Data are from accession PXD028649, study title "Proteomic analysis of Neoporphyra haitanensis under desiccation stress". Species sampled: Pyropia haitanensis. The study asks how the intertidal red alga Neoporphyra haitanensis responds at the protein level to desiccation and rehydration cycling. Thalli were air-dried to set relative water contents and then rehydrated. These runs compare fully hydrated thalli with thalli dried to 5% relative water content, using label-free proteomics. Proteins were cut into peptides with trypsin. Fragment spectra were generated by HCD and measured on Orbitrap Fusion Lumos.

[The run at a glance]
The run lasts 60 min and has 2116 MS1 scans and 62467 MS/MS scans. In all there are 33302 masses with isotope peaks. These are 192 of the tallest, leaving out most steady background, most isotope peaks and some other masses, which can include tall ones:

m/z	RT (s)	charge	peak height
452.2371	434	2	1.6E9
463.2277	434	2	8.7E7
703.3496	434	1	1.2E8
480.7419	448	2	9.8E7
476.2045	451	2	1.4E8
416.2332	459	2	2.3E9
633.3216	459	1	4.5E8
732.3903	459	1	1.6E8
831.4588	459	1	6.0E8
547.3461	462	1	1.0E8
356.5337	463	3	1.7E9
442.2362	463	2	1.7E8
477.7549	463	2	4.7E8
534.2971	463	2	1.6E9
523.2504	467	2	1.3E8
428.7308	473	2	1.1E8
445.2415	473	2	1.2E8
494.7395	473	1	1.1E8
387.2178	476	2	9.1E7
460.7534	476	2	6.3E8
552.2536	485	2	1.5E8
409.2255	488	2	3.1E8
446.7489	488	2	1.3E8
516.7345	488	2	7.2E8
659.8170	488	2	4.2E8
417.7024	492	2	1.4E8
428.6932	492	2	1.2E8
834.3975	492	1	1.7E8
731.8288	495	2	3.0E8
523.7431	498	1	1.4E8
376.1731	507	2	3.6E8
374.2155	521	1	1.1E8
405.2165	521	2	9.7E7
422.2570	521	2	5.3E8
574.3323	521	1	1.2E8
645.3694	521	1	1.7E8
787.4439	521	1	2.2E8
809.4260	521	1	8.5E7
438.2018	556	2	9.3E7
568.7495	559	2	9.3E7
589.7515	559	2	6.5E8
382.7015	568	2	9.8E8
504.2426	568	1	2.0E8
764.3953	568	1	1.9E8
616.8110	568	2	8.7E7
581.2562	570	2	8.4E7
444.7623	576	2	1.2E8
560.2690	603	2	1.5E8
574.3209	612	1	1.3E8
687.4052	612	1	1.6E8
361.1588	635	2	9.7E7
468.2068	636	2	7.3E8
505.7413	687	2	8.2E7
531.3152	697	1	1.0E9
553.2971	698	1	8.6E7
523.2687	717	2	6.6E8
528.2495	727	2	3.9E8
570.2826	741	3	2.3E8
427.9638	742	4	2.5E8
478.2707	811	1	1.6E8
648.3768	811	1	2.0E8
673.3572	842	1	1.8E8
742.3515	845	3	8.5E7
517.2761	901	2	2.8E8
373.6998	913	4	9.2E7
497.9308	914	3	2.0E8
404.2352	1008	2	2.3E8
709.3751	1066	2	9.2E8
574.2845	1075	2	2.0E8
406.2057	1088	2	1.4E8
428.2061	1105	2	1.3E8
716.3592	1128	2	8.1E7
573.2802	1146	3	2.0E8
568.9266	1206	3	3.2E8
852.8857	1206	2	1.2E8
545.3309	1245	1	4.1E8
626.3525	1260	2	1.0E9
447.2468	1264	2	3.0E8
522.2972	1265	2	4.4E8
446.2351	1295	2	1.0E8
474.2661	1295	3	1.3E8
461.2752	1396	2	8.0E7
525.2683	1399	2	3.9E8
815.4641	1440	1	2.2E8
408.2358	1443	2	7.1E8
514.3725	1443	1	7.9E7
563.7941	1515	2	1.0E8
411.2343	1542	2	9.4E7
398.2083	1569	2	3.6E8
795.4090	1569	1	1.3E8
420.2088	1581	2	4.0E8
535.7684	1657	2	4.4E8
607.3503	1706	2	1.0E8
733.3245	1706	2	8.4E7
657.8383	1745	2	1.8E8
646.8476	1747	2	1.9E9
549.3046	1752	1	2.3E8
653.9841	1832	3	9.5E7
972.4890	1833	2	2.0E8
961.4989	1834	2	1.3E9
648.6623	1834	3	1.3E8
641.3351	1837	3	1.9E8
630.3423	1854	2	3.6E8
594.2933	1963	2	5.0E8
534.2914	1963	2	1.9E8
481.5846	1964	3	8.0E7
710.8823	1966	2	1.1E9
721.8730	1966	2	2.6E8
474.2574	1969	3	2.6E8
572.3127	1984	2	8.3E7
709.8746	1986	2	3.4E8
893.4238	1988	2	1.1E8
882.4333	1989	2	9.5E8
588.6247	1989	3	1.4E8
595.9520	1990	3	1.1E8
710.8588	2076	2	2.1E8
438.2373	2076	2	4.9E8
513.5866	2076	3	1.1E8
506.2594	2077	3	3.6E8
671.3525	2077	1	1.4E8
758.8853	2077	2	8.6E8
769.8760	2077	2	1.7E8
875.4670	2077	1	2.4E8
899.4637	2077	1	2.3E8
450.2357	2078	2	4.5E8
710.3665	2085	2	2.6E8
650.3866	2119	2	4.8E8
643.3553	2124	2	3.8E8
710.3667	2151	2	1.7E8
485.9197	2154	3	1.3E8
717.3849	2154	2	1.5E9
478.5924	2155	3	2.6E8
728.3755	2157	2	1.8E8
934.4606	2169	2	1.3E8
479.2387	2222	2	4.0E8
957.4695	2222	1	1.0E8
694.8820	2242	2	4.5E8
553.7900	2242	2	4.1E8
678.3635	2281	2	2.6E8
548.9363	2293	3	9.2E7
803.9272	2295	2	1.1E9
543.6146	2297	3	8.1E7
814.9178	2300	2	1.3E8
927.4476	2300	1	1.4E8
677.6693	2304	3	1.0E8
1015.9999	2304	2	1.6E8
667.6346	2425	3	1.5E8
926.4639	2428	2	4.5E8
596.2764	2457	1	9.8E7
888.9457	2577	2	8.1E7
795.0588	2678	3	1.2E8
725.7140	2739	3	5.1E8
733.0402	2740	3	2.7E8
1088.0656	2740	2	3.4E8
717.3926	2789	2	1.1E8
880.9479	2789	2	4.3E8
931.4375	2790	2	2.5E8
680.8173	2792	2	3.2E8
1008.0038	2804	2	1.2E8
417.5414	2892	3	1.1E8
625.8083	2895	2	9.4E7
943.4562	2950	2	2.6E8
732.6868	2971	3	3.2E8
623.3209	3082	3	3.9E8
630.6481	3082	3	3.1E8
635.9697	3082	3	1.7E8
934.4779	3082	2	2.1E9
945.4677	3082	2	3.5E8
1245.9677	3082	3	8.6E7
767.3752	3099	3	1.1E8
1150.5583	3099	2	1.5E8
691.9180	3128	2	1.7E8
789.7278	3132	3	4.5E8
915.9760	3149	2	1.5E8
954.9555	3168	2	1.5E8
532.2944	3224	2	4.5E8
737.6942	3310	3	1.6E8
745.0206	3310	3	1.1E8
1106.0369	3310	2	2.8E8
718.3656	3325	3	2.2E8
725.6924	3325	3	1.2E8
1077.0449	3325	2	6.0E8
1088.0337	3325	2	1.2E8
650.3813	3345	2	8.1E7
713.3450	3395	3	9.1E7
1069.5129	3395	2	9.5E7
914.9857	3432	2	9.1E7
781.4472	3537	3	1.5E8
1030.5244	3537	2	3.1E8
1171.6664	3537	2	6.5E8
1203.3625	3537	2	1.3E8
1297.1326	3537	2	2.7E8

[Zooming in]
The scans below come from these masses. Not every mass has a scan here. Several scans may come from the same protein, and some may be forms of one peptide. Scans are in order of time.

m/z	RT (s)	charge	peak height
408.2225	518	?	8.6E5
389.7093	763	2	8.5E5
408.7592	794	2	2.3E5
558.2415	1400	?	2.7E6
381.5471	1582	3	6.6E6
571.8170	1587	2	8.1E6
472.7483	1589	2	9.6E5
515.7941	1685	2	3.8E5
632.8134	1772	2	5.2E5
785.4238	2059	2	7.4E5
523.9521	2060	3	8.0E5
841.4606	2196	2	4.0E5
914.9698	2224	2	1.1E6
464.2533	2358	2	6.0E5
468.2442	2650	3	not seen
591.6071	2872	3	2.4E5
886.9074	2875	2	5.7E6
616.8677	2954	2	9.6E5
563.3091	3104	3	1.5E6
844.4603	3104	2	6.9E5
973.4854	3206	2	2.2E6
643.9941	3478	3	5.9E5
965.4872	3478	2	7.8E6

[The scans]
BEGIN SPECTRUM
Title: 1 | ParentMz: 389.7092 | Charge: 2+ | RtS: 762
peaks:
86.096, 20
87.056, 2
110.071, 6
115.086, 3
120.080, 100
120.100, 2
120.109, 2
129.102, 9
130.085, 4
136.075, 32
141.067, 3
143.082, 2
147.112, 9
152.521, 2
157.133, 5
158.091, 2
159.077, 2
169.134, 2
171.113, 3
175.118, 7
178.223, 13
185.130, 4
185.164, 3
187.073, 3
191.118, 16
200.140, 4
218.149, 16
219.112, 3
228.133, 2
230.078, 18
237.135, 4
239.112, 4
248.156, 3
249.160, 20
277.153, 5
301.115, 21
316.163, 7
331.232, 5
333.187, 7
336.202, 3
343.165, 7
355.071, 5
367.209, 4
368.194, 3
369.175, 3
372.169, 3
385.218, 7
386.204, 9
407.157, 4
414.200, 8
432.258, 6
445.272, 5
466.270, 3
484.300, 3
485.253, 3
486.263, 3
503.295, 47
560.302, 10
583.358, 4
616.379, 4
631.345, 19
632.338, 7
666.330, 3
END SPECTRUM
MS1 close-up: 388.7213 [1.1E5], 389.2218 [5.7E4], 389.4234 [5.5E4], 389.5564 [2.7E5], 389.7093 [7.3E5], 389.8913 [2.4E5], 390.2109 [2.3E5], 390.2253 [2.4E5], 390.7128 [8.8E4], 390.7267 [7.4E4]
Top hit: FADNIAK (95%)
Interpreted peaks: immonium L/I (86.096) | immonium N (87.056) | immonium F (120.080) | y1-H2O (129.102) | y1-NH3 (130.085) | y1 (147.112) | a2 (191.118) | y2-H2O (200.140) | y2 (218.149) | b2 (219.112) | int. ADN (301.115) | y3 (331.232) | int. ADNI (414.200) | y4 (445.272) | y5 (560.302)

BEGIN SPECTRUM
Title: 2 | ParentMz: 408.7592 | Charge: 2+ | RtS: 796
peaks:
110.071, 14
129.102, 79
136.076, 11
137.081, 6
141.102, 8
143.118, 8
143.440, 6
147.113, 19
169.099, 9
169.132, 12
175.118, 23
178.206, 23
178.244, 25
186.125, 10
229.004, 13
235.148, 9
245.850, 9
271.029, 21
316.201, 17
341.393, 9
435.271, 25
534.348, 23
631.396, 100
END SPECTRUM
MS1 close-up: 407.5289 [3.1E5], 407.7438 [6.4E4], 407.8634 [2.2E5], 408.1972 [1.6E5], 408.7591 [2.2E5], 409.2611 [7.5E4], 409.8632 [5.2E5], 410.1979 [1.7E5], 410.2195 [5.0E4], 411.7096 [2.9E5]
Top hit: GKPVFIR (65%); else another sequence or form (35%)
Interpreted peaks: b2-NH3 (169.099) | y1 (175.118) | b2 (186.125) | y5²⁺ (316.201) | y3 (435.271) | y4 (534.348) | y5 (631.396)

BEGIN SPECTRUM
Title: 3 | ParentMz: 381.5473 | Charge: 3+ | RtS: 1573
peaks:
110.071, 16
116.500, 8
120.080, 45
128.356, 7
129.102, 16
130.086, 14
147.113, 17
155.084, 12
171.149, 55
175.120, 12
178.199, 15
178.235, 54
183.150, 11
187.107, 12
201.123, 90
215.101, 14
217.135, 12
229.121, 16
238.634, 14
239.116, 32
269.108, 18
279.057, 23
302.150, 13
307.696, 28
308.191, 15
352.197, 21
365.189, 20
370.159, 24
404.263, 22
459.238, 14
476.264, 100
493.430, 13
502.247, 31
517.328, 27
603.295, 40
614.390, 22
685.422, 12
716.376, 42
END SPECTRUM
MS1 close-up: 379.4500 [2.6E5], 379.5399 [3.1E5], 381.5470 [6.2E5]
Top hit: VVDLITHMSK (99%)
Interpreted peaks: immonium H (110.071) | y1-H2O (129.102) | y1-NH3 (130.086) | y1 (147.113) | a2 (171.149) | y5²⁺ (302.150) | int. ITH (352.197) | y3 (365.189) | int. THM (370.159) | y4 (502.247) | y5 (603.295) | y6 (716.376)

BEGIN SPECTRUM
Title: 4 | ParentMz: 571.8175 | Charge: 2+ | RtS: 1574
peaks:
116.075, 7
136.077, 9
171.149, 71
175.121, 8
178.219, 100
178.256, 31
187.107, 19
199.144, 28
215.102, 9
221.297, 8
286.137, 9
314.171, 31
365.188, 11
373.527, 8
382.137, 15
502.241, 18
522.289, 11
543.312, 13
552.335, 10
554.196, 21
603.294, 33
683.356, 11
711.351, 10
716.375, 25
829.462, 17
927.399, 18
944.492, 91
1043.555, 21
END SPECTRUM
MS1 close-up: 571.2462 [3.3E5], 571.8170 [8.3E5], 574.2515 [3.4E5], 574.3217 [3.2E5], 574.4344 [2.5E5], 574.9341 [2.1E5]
The same neutral mass as scan 3, in a different charge state and at about the same time. The peaks in common include that scan's y3, y4, y5 and y6.
Top hit: VVDLITHMSK (99%)
Interpreted peaks: a2 (171.149) | int. VD-CO (187.107) | b2 (199.144) | int. VD (215.102) | b3 (314.171) | y3 (365.188) | y4 (502.241) | y9²⁺ (522.289) | y5 (603.294) | y6 (716.375) | y7 (829.462) | y8 (944.492) | y9 (1043.555)

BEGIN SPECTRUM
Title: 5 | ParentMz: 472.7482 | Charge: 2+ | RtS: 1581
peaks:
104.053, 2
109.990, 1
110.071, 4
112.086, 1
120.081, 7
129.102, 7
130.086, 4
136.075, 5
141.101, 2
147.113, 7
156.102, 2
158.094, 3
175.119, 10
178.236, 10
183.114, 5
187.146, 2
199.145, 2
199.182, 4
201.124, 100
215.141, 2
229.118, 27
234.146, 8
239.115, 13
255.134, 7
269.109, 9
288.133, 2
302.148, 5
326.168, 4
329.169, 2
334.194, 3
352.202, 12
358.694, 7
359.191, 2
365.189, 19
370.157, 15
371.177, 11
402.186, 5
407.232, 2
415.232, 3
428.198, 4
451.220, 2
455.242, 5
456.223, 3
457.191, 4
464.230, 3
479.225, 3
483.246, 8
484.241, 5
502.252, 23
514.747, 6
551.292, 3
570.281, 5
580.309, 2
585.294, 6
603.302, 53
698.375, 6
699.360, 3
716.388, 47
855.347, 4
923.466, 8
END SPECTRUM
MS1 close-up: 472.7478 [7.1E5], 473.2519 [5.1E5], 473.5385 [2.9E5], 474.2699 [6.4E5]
Compared with scan 3, the neutral mass is about 198.14 Da lighter. The peaks in common include scan 3's y1, y3, y4, y5, y5²⁺ and y6.
Top hit: DLITHMSK (99%)
Interpreted peaks: immonium M (104.053) | immonium H (110.071) | y1-H2O (129.102) | y1-NH3 (130.086) | y1 (147.113) | int. IT-CO (187.146) | a2 (201.124) | int. IT (215.141) | b2 (229.118) | y2 (234.146) | int. TH (239.115) | int. HM (269.109) | y5²⁺ (302.148) | int. ITH (352.202) | y6²⁺ (358.694) | y3 (365.189) | int. THM (370.157) | y7²⁺ (415.232) | int. THMS (457.191) | precursor-NH3²⁺ (464.230) | y4-H2O (484.241) | y4 (502.252) | b5 (580.309) | y5-H2O (585.294) | y5 (603.302) | y6-H2O (698.375) | y6-NH3 (699.360) | y6 (716.388)

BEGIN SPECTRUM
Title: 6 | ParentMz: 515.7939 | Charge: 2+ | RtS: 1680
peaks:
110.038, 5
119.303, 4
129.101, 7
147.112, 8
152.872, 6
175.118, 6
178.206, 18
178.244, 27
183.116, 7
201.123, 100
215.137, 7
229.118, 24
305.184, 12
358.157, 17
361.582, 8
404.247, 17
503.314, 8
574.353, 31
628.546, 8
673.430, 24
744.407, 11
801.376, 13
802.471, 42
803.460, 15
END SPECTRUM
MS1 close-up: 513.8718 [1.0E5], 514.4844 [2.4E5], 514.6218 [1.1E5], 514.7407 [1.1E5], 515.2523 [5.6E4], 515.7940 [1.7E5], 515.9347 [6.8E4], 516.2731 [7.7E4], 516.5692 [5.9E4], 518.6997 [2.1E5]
Top hit: DIEVAVVSAK (99%)
Interpreted peaks: y1-H2O (129.101) | y1 (147.112) | a2 (201.123) | b2 (229.118) | y3 (305.184) | b3 (358.157) | y4 (404.247) | y5 (503.314) | y6 (574.353) | y7 (673.430) | y8 (802.471)

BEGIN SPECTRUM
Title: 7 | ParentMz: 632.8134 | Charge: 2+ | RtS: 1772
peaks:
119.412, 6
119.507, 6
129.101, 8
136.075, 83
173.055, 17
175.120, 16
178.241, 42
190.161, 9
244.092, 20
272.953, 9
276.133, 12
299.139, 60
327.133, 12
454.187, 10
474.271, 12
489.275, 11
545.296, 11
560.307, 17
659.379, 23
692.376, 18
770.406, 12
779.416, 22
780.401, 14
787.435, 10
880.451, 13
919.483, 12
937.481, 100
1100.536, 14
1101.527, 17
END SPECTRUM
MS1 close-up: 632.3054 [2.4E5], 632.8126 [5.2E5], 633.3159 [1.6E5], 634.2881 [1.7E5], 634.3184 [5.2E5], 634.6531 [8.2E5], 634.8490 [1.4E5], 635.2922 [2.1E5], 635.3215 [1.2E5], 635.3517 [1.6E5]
Top hit: DGASFQVAGDIGK (99%)
Interpreted peaks: y1-H2O (129.101) | b2 (173.055) | b3 (244.092) | y5 (489.275) | y6 (560.307) | y7 (659.379) | y8-NH3 (770.406) | y8 (787.435)

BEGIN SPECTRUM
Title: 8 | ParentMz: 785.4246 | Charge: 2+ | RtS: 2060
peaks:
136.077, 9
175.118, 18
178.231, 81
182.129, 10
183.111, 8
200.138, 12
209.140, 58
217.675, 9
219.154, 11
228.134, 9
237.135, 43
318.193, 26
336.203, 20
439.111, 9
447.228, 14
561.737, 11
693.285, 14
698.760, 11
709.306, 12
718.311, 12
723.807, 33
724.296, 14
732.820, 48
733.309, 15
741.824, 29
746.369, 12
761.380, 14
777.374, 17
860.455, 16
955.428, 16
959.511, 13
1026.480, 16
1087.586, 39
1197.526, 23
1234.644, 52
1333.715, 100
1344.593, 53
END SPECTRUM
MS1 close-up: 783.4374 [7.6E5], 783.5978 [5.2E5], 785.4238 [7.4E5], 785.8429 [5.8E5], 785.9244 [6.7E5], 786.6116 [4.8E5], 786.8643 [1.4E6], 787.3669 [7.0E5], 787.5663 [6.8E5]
Top hit: HVVFGAVVSGEDVVR (99%)
Interpreted peaks: y1 (175.118) | a2 (209.140) | int. GAV (228.134) | b2 (237.135) | b3-H2O (318.193) | b3 (336.203) | y7 (761.380) | y8 (860.455) | y9 (959.511) | y11 (1087.586) | y12 (1234.644) | y13 (1333.715)

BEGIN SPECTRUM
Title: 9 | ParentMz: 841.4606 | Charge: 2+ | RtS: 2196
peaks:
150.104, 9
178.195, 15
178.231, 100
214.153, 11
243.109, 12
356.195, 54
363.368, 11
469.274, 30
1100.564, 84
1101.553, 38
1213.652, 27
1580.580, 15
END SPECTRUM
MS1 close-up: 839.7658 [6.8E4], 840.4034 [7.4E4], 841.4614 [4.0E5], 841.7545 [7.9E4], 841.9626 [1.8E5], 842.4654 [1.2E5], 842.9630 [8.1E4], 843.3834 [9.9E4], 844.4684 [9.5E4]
Top hit: INQIIPENASVQDLK (60%); else AAAAALLDVVDPNNVTK (5%); else another sequence or form (35%)
Interpreted peaks under the best match: int. NQ (243.109) | b3 (356.195) | b4 (469.274) | y10 (1100.564) | y11 (1213.652)

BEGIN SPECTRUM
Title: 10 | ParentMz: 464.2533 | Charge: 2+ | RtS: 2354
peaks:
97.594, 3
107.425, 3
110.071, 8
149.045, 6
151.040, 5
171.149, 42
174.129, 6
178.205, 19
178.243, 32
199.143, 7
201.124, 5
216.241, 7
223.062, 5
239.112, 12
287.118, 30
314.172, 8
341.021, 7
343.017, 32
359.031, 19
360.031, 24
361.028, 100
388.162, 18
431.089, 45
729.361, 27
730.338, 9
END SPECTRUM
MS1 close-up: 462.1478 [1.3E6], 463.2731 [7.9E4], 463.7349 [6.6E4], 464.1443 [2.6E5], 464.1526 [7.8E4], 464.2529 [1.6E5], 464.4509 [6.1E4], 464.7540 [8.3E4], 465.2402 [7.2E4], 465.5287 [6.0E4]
Relative to scan 4, this peptide measures about 215.13 Da lighter. The peaks in common include scan 4's b2 and b3. Shifted by that mass: scan 4's y4 to 287.118 (y2 here), y5 to 388.162 (y3 here), y8 to 729.361 (y6 here).
Top hit: VVDLITHM (95%)
Interpreted peaks: immonium H (110.071) | a2 (171.149) | b2 (199.143) | y2 (287.118) | b3 (314.172) | y3 (388.162) | y6 (729.361)

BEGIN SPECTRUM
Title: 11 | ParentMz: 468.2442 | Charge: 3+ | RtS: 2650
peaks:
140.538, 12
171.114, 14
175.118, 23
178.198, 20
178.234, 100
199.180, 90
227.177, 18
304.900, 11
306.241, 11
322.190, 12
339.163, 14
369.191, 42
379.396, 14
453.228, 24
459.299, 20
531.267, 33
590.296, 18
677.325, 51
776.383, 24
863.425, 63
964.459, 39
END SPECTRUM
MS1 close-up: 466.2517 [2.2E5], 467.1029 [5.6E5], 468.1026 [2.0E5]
Top hit: LIDPTSVSHMFR (99%)
Interpreted peaks: y1 (175.118) | a2 (199.180) | b2 (227.177) | y2 (322.190) | y5²⁺ (339.163) | y3 (453.228) | y9²⁺ (531.267) | y4 (590.296) | y5 (677.325) | y6 (776.383) | y7 (863.425) | y8 (964.459)

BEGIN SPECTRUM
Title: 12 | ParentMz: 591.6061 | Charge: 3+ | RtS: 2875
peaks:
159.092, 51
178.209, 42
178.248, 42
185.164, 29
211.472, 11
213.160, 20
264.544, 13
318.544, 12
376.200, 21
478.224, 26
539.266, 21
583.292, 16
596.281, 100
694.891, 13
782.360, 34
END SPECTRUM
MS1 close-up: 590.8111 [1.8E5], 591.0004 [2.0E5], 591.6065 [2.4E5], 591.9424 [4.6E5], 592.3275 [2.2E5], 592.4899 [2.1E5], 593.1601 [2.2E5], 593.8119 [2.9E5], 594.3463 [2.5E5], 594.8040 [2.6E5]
Top hit: LVAWYDNEWGYSNR (90%)
Interpreted peaks: immonium W (159.092) | a2 (185.164) | b2 (213.160) | y5 (596.281) | y6 (782.360)

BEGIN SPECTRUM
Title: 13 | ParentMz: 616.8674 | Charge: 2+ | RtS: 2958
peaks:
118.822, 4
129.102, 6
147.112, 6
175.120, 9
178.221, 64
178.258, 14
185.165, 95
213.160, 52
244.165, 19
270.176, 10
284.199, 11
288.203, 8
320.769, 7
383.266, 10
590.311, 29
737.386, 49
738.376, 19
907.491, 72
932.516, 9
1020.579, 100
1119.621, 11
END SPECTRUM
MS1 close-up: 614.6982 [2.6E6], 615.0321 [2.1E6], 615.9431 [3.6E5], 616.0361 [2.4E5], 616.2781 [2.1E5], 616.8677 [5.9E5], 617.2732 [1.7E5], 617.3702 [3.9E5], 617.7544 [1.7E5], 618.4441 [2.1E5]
Top hit: IVLGLFGSTTPK (99%)
Interpreted peaks: y1-H2O (129.102) | y1 (147.112) | a2 (185.165) | b2 (213.160) | y2 (244.165) | int. LGL (284.199) | b4 (383.266) | y6 (590.311) | y7 (737.386) | y9 (907.491) | y10 (1020.579) | y11 (1119.621)

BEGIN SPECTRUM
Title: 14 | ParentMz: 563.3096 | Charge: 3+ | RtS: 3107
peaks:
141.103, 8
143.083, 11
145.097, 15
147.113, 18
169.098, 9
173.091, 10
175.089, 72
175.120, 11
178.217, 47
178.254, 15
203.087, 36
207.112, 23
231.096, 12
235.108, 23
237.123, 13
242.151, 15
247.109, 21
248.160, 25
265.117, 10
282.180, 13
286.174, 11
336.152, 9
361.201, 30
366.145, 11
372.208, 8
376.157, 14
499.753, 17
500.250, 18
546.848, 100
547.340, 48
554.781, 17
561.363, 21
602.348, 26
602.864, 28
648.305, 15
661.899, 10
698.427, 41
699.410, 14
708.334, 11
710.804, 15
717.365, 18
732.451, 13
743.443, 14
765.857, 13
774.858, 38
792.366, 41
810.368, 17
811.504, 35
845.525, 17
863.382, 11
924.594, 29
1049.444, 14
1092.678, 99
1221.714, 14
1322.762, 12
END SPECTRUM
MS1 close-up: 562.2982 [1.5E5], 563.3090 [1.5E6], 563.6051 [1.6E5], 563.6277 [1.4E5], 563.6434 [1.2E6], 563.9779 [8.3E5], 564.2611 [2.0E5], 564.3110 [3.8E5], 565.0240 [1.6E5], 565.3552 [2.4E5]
Top hit: MAYTEPALLHSLLTK (99%)
Interpreted peaks: int. PA-CO (141.103) | y1 (147.113) | int. PA (169.098) | a2 (175.089) | b2 (203.087) | int. AY-CO (207.112) | int. TE (231.096) | int. AY (235.108) | int. YT-CO (237.123) | int. YT-H2O (247.109) | y2 (248.160) | int. YT (265.117) | int. PAL (282.180) | b3 (366.145) | y10²⁺ (546.848) | y5 (561.363) | y11-H2O²⁺ (602.348) | y12²⁺ (661.899) | y6 (698.427) | y7 (811.504) | y8 (924.594) | y10 (1092.678) | y11 (1221.714) | y12 (1322.762)

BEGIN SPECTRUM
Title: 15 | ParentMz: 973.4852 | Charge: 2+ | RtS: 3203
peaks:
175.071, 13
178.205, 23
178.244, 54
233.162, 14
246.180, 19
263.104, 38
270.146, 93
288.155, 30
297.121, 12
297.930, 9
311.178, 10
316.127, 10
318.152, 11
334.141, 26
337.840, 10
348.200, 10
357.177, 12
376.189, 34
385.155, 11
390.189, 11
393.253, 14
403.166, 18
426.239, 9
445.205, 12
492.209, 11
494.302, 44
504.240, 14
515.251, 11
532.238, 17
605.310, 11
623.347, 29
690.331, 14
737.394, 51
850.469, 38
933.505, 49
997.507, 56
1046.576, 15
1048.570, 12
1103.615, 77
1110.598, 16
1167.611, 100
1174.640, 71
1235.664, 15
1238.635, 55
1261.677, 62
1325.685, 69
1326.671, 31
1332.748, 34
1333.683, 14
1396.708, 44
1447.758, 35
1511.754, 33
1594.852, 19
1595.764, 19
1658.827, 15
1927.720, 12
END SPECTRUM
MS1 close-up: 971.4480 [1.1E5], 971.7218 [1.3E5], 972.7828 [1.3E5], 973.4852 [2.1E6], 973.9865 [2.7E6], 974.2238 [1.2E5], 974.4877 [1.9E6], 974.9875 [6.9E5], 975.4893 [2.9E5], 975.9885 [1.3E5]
Top hit: SSIFDASAGIM[+15.9949]LNETFVK (99%)
Interpreted peaks: b2 (175.071) | y2 (246.180) | int. FD (263.104) | b3-H2O (270.146) | b3 (288.155) | int. GIM[+15.9949] (318.152) | int. FDA (334.141) | int. LNE (357.177) | int. IFD (376.189) | y3 (393.253) | int. NETF (492.209) | y4 (494.302) | b5-H2O (532.238) | y5 (623.347) | y6 (737.394) | y7 (850.469) | y8-CH4SO (933.505) | y8 (997.507) | y10-CH4SO (1103.615) | y9 (1110.598) | y10 (1167.611) | y11 (1238.635) | y12 (1325.685) | y13 (1396.708) | y14-CH4SO (1447.758) | y14 (1511.754) | y15 (1658.827)

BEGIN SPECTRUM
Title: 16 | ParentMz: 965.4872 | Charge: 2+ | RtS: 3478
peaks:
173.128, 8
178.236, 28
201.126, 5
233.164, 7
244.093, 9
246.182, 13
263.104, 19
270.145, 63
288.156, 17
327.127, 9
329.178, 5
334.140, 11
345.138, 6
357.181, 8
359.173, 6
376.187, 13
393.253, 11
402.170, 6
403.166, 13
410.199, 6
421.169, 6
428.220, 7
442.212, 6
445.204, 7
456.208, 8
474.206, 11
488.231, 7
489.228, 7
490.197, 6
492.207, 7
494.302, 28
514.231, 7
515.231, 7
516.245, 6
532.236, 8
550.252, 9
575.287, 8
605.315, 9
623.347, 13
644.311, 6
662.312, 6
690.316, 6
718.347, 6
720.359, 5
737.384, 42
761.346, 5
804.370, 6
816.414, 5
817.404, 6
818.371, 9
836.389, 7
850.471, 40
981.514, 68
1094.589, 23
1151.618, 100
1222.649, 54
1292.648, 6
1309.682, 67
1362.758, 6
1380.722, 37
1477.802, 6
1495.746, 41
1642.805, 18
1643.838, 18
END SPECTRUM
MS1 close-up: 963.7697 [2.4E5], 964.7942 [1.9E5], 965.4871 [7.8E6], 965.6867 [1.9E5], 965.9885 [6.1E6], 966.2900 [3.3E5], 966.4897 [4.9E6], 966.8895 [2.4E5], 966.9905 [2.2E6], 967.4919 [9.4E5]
Against scan 15, the neutral mass is about 16.00 Da lighter. Recurring here: scan 15's b3, y2, y3, y4, y5, y6 and y7. Shifted by that mass: scan 15's y8 to 981.514, y9 to 1094.589, y10 to 1151.618, y11 to 1222.649, y12 to 1309.682.
Top hit: SSIFDASAGIMLNETFVK (99%)
Interpreted peaks: int. SI-CO (173.128) | int. SI (201.126) | int. NE (244.093) | y2 (246.182) | int. FD (263.104) | b3-H2O (270.145) | b3 (288.156) | int. FDA (334.140) | int. NET (345.138) | int. LNE (357.181) | int. MLN (359.173) | int. IFD (376.187) | y3 (393.253) | int. NETF (492.207) | y4 (494.302) | b5-H2O (532.236) | b5 (550.252) | y5 (623.347) | b7-H2O (690.316) | y6-NH3 (720.359) | y6 (737.384) | b8-H2O (761.346) | b9-H2O (818.371) | b9 (836.389) | y7 (850.471) | y8 (981.514) | y9 (1094.589) | y10 (1151.618) | y11 (1222.649) | y12-NH3 (1292.648) | y12 (1309.682) | y13 (1380.722) | y14 (1495.746) | y15 (1642.805)

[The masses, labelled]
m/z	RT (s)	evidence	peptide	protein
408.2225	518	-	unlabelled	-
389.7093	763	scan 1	FADNIAK	Uncharacterized protein (A0ACC3BVX3)
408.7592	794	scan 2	GKPVFIR (uncertain)	Uncharacterized protein (A0ACC3C6B8), if the peptide is right
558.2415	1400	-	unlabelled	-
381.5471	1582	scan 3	VVDLITHMSK	Uncharacterized protein (A0ACC3CDJ6)
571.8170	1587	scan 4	VVDLITHMSK	Uncharacterized protein (A0ACC3CDJ6)
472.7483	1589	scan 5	DLITHMSK	Uncharacterized protein (A0ACC3CDJ6)
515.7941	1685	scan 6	DIEVAVVSAK	Uncharacterized protein (A0ACC3C939)
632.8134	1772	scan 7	DGASFQVAGDIGK	Uncharacterized protein (A0ACC3C746)
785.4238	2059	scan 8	HVVFGAVVSGEDVVR	Uncharacterized protein (A0ACC3BRW9)
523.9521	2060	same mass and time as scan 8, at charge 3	HVVFGAVVSGEDVVR	Uncharacterized protein (A0ACC3BRW9)
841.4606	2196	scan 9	INQIIPENASVQDLK (uncertain)	chlB, if the peptide is right
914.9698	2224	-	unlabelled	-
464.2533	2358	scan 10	VVDLITHM	Uncharacterized protein (A0ACC3CDJ6)
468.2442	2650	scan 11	LIDPTSVSHMFR	Uncharacterized protein (A0ACC3C939)
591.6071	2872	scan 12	LVAWYDNEWGYSNR	Uncharacterized protein (A0ACC3CDJ6)
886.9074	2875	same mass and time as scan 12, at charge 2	LVAWYDNEWGYSNR	Uncharacterized protein (A0ACC3CDJ6)
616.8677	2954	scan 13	IVLGLFGSTTPK	Uncharacterized protein (A0ACC3BRW9)
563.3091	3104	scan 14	MAYTEPALLHSLLTK	Uncharacterized protein (A0ACC3BVX3)
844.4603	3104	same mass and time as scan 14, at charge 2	MAYTEPALLHSLLTK	Uncharacterized protein (A0ACC3BVX3)
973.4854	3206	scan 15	SSIFDASAGIM[+15.9949]LNETFVK	Uncharacterized protein (A0ACC3CDJ6)
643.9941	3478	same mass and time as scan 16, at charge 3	SSIFDASAGIMLNETFVK	Uncharacterized protein (A0ACC3CDJ6)
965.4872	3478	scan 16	SSIFDASAGIMLNETFVK	Uncharacterized protein (A0ACC3CDJ6)

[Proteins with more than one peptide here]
- Scans 1 and 14: 2 peptides of Uncharacterized protein (I4F81_004203, A0ACC3BVX3, Pyropia yezoensis). These scans cover residues 236-257 of its 413 residues.
- Scans 3, 4, 5, 10, 12, 15 and 16: 5 peptides of Uncharacterized protein (I4F81_010536, A0ACC3CDJ6, Pyropia yezoensis). These scans cover residues 291-332 of its 336 residues.
- Scans 6 and 11: 2 peptides of Uncharacterized protein (I4F81_009019, A0ACC3C939, Pyropia yezoensis). These scans cover residues 60-71 and 216-225 of its 248 residues.
- Scans 8 and 13: 2 peptides of Uncharacterized protein (I4F81_003251, A0ACC3BRW9, Pyropia yezoensis). These scans cover residues 52-63 and 158-172 of its 207 residues.